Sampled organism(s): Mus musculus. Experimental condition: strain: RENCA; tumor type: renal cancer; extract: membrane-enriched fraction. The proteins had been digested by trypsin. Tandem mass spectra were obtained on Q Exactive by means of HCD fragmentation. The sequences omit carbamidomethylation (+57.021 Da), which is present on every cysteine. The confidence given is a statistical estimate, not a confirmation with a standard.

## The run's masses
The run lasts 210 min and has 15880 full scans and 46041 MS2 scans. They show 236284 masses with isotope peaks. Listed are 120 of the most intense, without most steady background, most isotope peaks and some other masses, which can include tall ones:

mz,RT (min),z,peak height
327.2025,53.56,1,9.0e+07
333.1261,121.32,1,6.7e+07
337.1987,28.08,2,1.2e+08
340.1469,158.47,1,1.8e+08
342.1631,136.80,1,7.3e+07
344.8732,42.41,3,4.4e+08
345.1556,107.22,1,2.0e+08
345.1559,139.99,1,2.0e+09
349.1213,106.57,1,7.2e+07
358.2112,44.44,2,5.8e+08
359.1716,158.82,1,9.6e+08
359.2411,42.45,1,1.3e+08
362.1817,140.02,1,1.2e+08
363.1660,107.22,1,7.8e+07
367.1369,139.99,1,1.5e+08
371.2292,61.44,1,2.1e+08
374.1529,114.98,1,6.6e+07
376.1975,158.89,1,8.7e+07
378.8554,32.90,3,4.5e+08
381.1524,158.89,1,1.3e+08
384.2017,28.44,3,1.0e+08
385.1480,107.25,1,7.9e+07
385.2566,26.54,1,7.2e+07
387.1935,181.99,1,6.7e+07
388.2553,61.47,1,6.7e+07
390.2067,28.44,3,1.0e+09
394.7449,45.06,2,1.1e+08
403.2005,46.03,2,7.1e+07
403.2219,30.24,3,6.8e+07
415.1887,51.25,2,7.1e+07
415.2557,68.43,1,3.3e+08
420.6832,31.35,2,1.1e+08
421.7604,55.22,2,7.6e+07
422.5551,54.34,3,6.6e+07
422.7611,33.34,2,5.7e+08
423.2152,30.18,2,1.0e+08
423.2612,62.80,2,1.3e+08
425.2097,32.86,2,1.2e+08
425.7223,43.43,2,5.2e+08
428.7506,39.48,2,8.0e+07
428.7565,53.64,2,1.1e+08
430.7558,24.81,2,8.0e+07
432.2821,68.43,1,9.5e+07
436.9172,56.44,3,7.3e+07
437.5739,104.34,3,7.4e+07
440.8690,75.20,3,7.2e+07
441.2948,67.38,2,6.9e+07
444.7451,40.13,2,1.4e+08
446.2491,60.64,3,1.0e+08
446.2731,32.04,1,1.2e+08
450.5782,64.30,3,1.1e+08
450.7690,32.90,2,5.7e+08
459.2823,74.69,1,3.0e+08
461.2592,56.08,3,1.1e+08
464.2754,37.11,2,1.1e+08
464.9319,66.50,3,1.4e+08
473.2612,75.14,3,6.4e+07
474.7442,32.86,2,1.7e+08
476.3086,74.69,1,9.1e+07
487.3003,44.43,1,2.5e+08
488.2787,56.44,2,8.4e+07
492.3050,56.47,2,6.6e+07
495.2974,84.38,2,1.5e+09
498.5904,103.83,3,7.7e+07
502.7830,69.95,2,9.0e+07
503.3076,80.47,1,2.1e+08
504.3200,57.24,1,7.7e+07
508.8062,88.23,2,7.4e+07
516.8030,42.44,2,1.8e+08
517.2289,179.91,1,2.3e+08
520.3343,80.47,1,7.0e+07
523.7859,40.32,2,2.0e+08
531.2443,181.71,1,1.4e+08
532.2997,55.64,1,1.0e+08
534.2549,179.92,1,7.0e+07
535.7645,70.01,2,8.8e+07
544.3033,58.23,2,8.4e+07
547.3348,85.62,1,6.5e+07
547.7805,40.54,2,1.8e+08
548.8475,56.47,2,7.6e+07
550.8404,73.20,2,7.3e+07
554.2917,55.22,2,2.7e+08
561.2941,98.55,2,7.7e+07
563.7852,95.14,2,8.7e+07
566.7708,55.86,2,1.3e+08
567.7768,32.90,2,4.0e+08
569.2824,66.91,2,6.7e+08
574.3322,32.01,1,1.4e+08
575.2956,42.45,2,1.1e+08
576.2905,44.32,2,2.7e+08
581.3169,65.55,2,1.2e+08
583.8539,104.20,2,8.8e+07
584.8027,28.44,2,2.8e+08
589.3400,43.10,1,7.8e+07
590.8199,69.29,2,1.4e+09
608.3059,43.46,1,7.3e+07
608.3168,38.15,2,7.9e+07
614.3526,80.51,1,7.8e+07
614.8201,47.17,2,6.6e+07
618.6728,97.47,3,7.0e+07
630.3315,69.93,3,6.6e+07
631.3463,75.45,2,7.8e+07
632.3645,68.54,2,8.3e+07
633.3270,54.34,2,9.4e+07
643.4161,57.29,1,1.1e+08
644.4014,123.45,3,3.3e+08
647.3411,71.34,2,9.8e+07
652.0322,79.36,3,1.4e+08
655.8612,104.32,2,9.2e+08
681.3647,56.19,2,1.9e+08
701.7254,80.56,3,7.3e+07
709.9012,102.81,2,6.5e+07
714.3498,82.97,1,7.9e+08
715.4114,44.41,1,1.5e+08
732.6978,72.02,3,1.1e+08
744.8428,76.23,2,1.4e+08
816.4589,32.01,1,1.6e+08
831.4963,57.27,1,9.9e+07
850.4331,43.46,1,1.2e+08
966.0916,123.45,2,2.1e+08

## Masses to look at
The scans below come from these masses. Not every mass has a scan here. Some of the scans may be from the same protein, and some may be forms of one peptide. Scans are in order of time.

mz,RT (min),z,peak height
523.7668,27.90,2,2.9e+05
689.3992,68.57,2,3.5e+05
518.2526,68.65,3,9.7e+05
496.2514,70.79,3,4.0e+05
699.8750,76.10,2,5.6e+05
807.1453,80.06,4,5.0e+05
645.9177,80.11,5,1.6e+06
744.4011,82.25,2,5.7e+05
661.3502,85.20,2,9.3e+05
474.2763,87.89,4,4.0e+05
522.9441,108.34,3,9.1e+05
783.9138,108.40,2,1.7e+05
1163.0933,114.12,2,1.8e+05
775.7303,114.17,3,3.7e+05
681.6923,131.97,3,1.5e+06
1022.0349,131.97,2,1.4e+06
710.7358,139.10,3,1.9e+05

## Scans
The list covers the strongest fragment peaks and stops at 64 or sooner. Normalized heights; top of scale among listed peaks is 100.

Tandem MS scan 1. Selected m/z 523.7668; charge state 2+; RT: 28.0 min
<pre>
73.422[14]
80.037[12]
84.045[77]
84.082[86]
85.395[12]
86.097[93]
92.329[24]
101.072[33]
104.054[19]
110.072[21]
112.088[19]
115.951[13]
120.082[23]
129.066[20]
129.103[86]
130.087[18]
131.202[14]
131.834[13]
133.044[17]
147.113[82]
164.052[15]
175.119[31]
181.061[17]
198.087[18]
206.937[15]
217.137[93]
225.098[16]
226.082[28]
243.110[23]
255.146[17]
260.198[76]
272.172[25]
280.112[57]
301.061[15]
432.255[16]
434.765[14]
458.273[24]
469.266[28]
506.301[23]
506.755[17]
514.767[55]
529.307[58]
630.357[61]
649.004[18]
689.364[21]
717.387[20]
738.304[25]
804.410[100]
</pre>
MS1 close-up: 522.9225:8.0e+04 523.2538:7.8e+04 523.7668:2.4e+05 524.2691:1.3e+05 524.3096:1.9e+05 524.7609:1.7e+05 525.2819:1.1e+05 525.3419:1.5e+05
Peptide call: QNSSTASVPR
Confidence in the match: 99%
Other candidates: none
Source protein: Ring finger 223 (Rnf223, A0A1B0GR81)
Fragment ions: y8 = 804.41; Q-NH3 immonium = 84.05; y6 = 630.36; y5 = 529.31; prec-H2O 2+ = 514.77; a1 = 101.07; y1 = 175.12; b2-NH3 = 226.08; y2 = 272.17; y4 = 458.27; b2 = 243.11; y7 = 717.39; R-NH3 immonium = 112.09; y2-NH3 = 255.15; b2-H2O = 225.10

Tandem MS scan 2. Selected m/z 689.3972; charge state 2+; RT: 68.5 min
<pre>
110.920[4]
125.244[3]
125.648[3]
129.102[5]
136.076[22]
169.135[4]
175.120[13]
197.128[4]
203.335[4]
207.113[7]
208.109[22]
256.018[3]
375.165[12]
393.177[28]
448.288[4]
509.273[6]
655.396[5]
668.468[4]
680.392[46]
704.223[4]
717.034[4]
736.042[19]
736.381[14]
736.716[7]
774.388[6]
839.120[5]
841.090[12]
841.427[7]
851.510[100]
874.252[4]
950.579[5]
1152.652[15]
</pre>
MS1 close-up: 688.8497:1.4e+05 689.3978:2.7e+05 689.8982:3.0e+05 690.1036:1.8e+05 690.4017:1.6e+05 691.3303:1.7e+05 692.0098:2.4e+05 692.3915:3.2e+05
Peptide call: QPTTVPVAGAPALR
Confidence in the match: 90%
Other candidates: none
Source protein: Ring finger 223 (Rnf223, A0A1B0GR81)
Fragment ions: y9 = 851.51; prec-H2O 2+ = 680.39; b2-H2O = 208.11; y1 = 175.12; b5-H2O = 509.27; y7 = 655.40; y10 = 950.58; internal-VP = 197.13; internal-VP-CO = 169.14

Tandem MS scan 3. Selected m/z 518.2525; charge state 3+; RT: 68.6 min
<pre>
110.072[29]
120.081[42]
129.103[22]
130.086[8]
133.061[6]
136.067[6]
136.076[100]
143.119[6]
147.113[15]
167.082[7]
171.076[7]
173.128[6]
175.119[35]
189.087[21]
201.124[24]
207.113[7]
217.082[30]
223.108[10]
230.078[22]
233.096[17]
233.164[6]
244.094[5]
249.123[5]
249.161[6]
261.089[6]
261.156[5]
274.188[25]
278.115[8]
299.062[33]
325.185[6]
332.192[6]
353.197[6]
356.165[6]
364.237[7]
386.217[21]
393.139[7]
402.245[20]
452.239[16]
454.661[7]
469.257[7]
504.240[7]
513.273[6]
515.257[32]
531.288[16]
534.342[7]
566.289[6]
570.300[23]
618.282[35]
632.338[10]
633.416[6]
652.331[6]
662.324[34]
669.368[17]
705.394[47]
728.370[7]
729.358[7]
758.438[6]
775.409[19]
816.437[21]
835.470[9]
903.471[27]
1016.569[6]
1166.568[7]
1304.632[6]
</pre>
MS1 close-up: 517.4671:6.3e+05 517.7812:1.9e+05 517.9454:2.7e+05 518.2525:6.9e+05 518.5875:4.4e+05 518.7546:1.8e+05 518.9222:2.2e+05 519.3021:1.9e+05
Peptide call: GSYNDLSFVTHANK
Confidence in the match: 99%
Other candidates: none
Source protein: Phosphatidylserine decarboxylase proenzyme, mitochondrial (Pisd, Q8BSF4)
Fragment ions: Y immonium = 136.08; F immonium = 120.08; H immonium = 110.07; y8 = 903.47; y5 = 570.30; y1-H2O = 129.10; y7 = 816.44; y6 = 669.37; y8 2+ = 452.24; y1 = 147.11; y1-NH3 = 130.09; internal-YND = 393.14; y4 = 469.26; y10 2+ = 566.29; y3 = 332.19; y2 = 261.16

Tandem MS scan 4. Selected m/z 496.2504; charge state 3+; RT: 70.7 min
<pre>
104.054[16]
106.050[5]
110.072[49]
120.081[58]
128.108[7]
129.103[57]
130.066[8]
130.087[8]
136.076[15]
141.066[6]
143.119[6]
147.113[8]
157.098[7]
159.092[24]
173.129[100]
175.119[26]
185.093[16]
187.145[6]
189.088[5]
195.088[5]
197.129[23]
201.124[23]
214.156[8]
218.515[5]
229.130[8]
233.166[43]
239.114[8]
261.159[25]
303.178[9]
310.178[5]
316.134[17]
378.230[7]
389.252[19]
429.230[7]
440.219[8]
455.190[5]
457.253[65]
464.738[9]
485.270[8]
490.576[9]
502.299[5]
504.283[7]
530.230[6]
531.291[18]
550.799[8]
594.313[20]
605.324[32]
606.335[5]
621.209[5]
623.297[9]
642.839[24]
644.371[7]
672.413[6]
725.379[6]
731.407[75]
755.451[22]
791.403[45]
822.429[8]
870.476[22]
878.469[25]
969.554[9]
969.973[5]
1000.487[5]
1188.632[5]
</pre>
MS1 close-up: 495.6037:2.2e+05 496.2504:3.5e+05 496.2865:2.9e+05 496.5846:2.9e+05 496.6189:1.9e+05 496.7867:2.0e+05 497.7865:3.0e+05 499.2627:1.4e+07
Peptide call: QLTDTHWTDITR
Confidence in the match: 99%
Other candidates: none
Source protein: Tripartite motif-containing protein 59 (Trim59, Q922Y2)
Fragment ions: H immonium = 110.07; y6 = 791.40; y5 = 605.32; y1 = 175.12; W immonium = 159.09; y3 = 389.25; y7 2+ = 464.74; prec-NH3 3+ = 490.58; y10 2+ = 623.30; b4-H2O = 440.22; a2 = 214.16; y4 = 504.28; internal-TDTH = 455.19
Apparently also in the isolation window: SIPSMVDGLKPGQR (3+), giving b2 = 201.12; y2 = 303.18; y4 = 457.25; y7 = 755.45; y8 = 870.48; y9 = 969.55

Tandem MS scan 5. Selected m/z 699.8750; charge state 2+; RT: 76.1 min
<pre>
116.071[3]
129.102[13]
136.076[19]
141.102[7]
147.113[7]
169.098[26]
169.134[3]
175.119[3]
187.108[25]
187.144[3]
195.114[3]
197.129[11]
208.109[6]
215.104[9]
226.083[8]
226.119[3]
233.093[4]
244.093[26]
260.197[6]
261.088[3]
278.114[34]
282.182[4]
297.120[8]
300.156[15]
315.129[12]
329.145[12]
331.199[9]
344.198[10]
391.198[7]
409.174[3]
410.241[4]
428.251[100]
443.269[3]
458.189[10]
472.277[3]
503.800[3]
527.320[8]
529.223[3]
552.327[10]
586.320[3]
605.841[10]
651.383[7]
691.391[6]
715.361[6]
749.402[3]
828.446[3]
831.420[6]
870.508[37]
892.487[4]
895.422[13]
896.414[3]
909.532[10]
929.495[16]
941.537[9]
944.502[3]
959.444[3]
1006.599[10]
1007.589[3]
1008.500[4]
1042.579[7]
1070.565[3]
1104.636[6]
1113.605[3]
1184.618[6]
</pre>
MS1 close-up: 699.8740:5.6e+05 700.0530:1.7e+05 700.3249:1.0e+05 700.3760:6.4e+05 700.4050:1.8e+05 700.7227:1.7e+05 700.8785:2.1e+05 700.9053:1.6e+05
Peptide call: DVNEAPVFVPPSK
Confidence in the match: 90%
Other candidates: none
Source protein: Cadherin-3 (Cdh3, P10287)
Fragment ions: y4 = 428.25; y8 = 870.51; a2 = 187.11; y1-H2O = 129.10; internal-NEA = 315.13; b3 = 329.15; b4 = 458.19; internal-PVF = 344.20; b2 = 215.10; y3 = 331.20; y9 = 941.54; y5 = 527.32; internal-NEA-H2O = 297.12; y1 = 147.11; y11 = 1184.62; y4-H2O = 410.24; internal-PVFV = 443.27; b5 = 529.22
Apparently also in the isolation window: STPAITLENPDIK (2+), giving y2 = 260.20; y4 = 472.28; y5 = 586.32; y6 = 715.36; y7 = 828.45; y8 = 929.50; y9 = 1042.58

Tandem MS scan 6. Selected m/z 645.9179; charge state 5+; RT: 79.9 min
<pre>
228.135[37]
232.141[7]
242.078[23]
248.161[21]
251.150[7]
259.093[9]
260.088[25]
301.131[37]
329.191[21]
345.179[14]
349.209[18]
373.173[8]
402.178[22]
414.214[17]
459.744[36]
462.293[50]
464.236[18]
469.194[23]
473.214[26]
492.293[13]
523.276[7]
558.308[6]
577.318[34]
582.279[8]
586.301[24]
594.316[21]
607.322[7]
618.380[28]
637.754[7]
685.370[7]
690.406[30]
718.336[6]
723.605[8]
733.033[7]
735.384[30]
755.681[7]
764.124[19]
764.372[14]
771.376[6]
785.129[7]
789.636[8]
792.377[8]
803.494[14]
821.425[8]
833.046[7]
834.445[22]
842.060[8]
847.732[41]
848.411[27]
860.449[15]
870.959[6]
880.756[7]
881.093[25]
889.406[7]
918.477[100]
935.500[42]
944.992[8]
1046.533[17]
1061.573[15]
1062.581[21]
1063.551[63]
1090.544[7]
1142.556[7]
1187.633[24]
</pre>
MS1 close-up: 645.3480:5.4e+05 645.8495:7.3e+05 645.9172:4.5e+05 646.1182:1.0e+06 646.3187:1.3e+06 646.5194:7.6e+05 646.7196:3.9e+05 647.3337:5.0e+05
Peptide call: ATYHIVGGDDGDHFTITTHPETNQGVLTTK
Confidence in the match: 90%
Other candidates: none
Source protein: Cadherin-3 (Cdh3, P10287)
Fragment ions: y4 = 462.29; y24 3+ = 847.73; y6 = 618.38; b4 = 473.21; y11 = 1187.63; b5 = 586.30; internal-TYH = 402.18; y2 = 248.16; y11 2+ = 594.32; y3 = 349.21; internal-YHI = 414.21; y25 3+ = 880.76; b21 3+ = 755.68; y20 3+ = 733.03; b6 = 685.37; y20-NH3 2+ = 1090.54; y21 3+ = 771.38; y16 2+ = 870.96
Apparently also in the isolation window: VQQTVQDLFGR (2+), giving b2 = 228.14; y2 = 232.14; y4 = 492.29; y5 = 607.32; y7 = 834.45; y8 = 935.50; y9 = 1063.55

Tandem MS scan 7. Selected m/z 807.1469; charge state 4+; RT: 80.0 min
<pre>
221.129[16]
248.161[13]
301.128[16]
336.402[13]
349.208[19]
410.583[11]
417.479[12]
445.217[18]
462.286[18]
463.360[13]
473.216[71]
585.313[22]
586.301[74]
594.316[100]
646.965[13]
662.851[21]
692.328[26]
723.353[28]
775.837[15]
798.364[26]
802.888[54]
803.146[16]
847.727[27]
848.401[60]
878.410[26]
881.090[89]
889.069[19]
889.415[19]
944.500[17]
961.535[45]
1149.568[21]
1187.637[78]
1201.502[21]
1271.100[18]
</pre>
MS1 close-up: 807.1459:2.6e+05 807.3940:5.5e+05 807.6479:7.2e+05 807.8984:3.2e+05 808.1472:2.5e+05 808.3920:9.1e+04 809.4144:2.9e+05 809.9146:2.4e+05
Same neutral mass as scan 6, at another charge and at about the same time. The peaks in common include scan 6's b4, b5, y2, y3, y4, y11, y11 2+ and y24 3+.
Peptide call: ATYHIVGGDDGDHFTITTHPETNQGVLTTK
Confidence in the match: 90%
Other candidates: none
Source protein: Cadherin-3 (Cdh3, P10287)
Fragment ions: y11 2+ = 594.32; y11 = 1187.64; b5 = 586.30; b4 = 473.22; prec-NH3 4+ = 802.89; y9 = 961.54; y27 4+ = 723.35; y24 3+ = 847.73; y11-H2O 2+ = 585.31; y12 2+ = 662.85; b12 = 1201.50; y3 = 349.21; b25 3+ = 889.07; y24 2+ = 1271.10; y4 = 462.29; a4 = 445.22; y17 2+ = 944.50; internal-YH = 301.13; prec-NH3 4+ 13C = 803.15; y2 = 248.16

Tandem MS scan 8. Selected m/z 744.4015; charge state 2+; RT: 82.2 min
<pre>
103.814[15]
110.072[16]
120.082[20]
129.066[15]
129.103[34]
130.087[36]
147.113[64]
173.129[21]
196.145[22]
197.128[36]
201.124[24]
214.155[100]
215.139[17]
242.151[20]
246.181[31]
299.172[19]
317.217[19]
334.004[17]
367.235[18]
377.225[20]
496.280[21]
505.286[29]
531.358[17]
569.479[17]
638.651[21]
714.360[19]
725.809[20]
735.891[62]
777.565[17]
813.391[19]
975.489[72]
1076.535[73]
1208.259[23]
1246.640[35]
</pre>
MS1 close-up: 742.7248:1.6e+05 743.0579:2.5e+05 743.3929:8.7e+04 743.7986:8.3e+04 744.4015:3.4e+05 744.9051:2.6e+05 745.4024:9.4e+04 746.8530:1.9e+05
Peptide call: QLGLTDNQIQMVK
Confidence in the match: 99%
Other candidates: none
Source protein: Tumor necrosis factor receptor superfamily member 10B (Tnfrsf10b, Q9QZM4)
Fragment ions: a2 = 214.16; y9 = 1076.54; y8 = 975.49; y1 = 147.11; prec-NH3 2+ = 735.89; y1-NH3 = 130.09; internal-LT-H2O = 197.13; y11 = 1246.64; y1-H2O = 129.10; y2 = 246.18; y4 = 505.29; b5-NH3 = 496.28; b2 = 242.15; y3 = 377.23; b3 = 299.17; internal-LT = 215.14

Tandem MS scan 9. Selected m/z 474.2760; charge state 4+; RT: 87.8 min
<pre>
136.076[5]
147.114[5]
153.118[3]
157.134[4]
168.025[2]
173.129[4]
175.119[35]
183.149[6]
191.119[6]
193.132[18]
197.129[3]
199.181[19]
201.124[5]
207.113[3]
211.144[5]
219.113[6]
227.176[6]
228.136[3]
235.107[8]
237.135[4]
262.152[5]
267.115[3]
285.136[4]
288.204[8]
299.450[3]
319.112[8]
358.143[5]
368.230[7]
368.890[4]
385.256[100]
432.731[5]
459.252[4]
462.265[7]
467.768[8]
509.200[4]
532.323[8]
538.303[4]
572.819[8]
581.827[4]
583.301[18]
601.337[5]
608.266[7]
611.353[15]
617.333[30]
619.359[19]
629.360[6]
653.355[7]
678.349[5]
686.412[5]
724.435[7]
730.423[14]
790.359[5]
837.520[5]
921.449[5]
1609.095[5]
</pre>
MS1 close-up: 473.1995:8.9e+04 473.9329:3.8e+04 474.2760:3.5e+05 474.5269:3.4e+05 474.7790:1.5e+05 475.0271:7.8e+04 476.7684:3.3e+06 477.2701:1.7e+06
Peptide call: IIKPCNHVLSLSFPIR
Confidence in the match: 99%
Other candidates: none
Source protein: Glutamate dehydrogenase 1, mitochondrial (Glud1, P26443)
Fragment ions: y3 = 385.26; y1 = 175.12; y5 = 619.36; a2 = 199.18; y3 2+ = 193.13; internal-SF = 235.11; y2 = 288.20; y4 = 532.32; b10-H2O 2+ = 572.82; y3-NH3 = 368.23; internal-PCNHV = 608.27; internal-PI-CO = 183.15; b2 = 227.18; b11-H2O 2+ = 629.36; internal-PI = 211.14; internal-LS = 201.12; b10 2+ = 581.83; b9 2+ = 538.30; internal-LS-CO = 173.13; internal-HV = 237.14; internal-SF-CO = 207.11

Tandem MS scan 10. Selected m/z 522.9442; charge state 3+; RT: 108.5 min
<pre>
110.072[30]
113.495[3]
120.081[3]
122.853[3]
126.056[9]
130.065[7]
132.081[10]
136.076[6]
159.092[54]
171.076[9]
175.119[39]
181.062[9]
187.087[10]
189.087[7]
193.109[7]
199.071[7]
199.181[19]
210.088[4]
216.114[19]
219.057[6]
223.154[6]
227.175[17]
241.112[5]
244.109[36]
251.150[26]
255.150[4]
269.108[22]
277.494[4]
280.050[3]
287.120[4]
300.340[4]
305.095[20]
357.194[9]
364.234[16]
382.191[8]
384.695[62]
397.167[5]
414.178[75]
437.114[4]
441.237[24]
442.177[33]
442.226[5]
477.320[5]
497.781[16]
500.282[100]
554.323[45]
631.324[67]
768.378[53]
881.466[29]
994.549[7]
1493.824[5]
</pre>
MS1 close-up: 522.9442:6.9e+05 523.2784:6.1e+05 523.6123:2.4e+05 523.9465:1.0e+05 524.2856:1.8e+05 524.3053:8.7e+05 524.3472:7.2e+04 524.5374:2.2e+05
Peptide call: ESGWLLLHMPLDR
Confidence in the match: 99%
Other candidates: none
Source protein: Cadherin-3 (Cdh3, P10287)
Fragment ions: y4 = 500.28; y5 = 631.32; y6 2+ = 384.70; W immonium = 159.09; y6 = 768.38; y9 2+ = 554.32; y1 = 175.12; internal-GW = 244.11; b4-H2O = 442.18; H immonium = 110.07; y7 = 881.47; internal-LH = 251.15; y7 2+ = 441.24; internal-HM = 269.11; internal-GW-CO = 216.11; internal-LL-CO = 199.18; internal-LL = 227.18; y8 2+ = 497.78; internal-LLH = 364.23; internal-GWL = 357.19; internal-LHM = 382.19; b2-H2O = 199.07; y8 = 994.55; a2 = 189.09; internal-LH-CO = 223.15; internal-HM-CO = 241.11; internal-LLLH = 477.32

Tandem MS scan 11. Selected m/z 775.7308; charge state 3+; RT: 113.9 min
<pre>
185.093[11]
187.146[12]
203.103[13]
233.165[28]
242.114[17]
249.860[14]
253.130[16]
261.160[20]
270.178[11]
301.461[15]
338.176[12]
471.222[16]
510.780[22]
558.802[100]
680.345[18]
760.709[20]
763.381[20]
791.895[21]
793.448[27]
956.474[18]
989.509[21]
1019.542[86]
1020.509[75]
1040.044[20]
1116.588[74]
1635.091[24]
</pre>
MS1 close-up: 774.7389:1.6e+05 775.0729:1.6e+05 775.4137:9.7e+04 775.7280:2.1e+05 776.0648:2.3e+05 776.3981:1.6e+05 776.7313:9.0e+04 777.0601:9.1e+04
Peptide call: IFYSITGPGADSPPEGVFTIEK
Confidence in the match: 60%
Other candidates: something unlisted (prob. 40%)
Source protein: Cadherin-3 (Cdh3, P10287), if the peptide is right
Fragment ions: y10 2+ = 558.80; y9 = 1019.54; y10 = 1116.59; a2 = 233.17; y7 = 793.45; b10-H2O = 989.51; y16-H2O 2+ = 791.90; b2 = 261.16; y15-H2O 2+ = 763.38; internal-SP = 185.09

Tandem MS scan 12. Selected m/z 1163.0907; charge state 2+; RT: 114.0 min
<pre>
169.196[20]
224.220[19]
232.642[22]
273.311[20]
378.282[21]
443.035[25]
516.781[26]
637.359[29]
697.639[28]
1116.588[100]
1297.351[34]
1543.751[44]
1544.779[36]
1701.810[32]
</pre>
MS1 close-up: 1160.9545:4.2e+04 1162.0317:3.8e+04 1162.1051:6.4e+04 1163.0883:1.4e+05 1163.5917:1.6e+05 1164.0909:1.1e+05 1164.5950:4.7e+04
Peptide call: IFYSITGPGADSPPEGVFTIEK
Confidence in the match: 60%
Other candidates: something unlisted (prob. 40%)
Source protein: Cadherin-3 (Cdh3, P10287), if the peptide is right
Fragment ions: y10 = 1116.59; y15 = 1543.75; y17 = 1701.81; y5 = 637.36

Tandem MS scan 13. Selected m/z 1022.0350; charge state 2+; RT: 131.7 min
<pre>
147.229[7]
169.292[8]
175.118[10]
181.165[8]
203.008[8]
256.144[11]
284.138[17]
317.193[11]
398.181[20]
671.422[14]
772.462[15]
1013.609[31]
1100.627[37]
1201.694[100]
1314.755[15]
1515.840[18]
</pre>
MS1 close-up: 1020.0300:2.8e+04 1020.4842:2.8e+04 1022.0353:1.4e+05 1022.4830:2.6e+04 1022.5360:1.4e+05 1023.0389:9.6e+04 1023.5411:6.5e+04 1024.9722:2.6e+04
Peptide call: EDPWNSITSGALTGAILAAR
Confidence in the match: 90%
Other candidates: none
Source protein: Mitochondrial import inner membrane translocase subunit Tim17-A (Timm17a, Q9Z0V8)
Fragment ions: y13 = 1201.69; y12 = 1100.63; y11 = 1013.61; internal-PWN = 398.18; y16 = 1515.84; internal-PW = 284.14; y14 = 1314.76; y8 = 772.46; y7 = 671.42; y3 = 317.19; internal-PW-CO = 256.14; y1 = 175.12

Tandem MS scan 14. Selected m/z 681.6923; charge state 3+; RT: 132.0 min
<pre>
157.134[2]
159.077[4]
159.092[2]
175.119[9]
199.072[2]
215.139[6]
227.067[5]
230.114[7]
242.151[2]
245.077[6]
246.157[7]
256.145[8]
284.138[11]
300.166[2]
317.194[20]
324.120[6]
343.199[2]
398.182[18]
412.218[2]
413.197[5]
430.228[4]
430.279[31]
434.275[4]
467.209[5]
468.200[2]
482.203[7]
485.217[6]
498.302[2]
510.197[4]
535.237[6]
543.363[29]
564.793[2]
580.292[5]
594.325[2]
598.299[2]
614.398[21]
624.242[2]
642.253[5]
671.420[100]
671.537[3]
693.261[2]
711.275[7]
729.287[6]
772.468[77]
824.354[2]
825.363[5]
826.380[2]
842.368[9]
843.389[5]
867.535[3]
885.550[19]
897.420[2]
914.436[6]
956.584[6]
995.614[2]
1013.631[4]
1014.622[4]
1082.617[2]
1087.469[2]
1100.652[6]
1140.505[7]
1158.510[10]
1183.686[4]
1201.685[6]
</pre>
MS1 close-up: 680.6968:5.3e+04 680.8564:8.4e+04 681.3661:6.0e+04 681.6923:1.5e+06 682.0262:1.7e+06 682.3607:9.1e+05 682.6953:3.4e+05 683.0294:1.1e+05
The same neutral mass as scan 13, in a different charge state and at about the same time. Recurring here: scan 13's y1, y3, y7, y8, y12 and y13.
Peptide call: EDPWNSITSGALTGAILAAR
Confidence in the match: 99%
Other candidates: none
Source protein: Mitochondrial import inner membrane translocase subunit Tim17-A (Timm17a, Q9Z0V8)
Fragment ions: y7 = 671.42; y8 = 772.47; y4 = 430.28; y5 = 543.36; y6 = 614.40; y3 = 317.19; y9 = 885.55; internal-PWN = 398.18; internal-PW = 284.14; b11 = 1158.51; b7 = 842.37; y1 = 175.12; internal-PW-CO = 256.15; y2 = 246.16; internal-TGA = 230.11; b11-H2O = 1140.51; b6-H2O = 711.28; y10 = 956.58; b2 = 245.08; internal-PWNS = 485.22; b3-H2O = 324.12; y12 = 1100.65; b6 = 729.29; y13 = 1201.69; internal-IT = 215.14; b2-H2O = 227.07; b5 = 642.25; b4-H2O = 510.20; internal-TG = 159.08; y9-H2O 2+ = 434.28; y13-H2O = 1183.69; y9-H2O = 867.54; internal-GALT = 343.20; internal-GAL = 242.15; b10 = 1087.47; W immonium = 159.09; y3-NH3 = 300.17; internal-PWNSI = 598.30; y11-H2O 2+ = 498.30; b7-H2O = 824.35; b5-H2O = 624.24

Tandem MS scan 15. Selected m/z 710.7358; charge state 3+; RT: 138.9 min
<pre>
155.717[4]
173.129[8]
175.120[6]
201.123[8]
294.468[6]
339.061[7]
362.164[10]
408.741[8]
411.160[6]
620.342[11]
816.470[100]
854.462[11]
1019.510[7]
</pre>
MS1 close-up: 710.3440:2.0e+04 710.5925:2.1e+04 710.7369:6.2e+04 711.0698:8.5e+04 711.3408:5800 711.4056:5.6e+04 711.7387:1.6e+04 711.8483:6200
Peptide call: SIIEIASTGIESLPVNFALR
Confidence in the match: 60%
Other candidates: something unlisted (prob. 40%)
Source protein: Tripartite motif-containing protein 59 (Trim59, Q922Y2), if the peptide is right
Fragment ions: y7 = 816.47; b9-H2O = 854.46; y5 = 620.34; a2 = 173.13; y7 2+ = 408.74; b2 = 201.12; y1 = 175.12

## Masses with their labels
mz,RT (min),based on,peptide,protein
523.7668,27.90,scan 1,QNSSTASVPR,Rnf223
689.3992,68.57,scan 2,QPTTVPVAGAPALR,Rnf223
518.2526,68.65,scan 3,GSYNDLSFVTHANK,Pisd
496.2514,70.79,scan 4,QLTDTHWTDITR,Trim59
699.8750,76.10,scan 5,DVNEAPVFVPPSK,Cdh3
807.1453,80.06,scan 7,ATYHIVGGDDGDHFTITTHPETNQGVLTTK,Cdh3
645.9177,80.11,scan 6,ATYHIVGGDDGDHFTITTHPETNQGVLTTK,Cdh3
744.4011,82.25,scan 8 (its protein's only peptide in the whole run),QLGLTDNQIQMVK,Tnfrsf10b (rests on one peptide)
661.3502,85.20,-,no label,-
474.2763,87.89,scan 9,IIKPCNHVLSLSFPIR,Glud1
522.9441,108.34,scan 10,ESGWLLLHMPLDR,Cdh3
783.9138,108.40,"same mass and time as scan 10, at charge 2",ESGWLLLHMPLDR,Cdh3
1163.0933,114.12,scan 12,IFYSITGPGADSPPEGVFTIEK (uncertain),"Cdh3, if the peptide is right"
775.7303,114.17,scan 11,IFYSITGPGADSPPEGVFTIEK (uncertain),"Cdh3, if the peptide is right"
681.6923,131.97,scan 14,EDPWNSITSGALTGAILAAR,Timm17a
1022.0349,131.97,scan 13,EDPWNSITSGALTGAILAAR,Timm17a
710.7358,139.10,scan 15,SIIEIASTGIESLPVNFALR (uncertain),"Trim59, if the peptide is right"

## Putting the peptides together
- Scans 1 and 2: 2 peptides of Ring finger 223 (Rnf223, A0A1B0GR81). These scans cover residues 17-26 and 103-116 of its 255 residues.
- Scans 5, 6, 7 and 10: 3 peptides of Cadherin-3 (Cdh3, P10287). These scans cover residues 155-167, 356-385 and 425-437 of its 822 residues. Scans 11 and 12 may belong here too.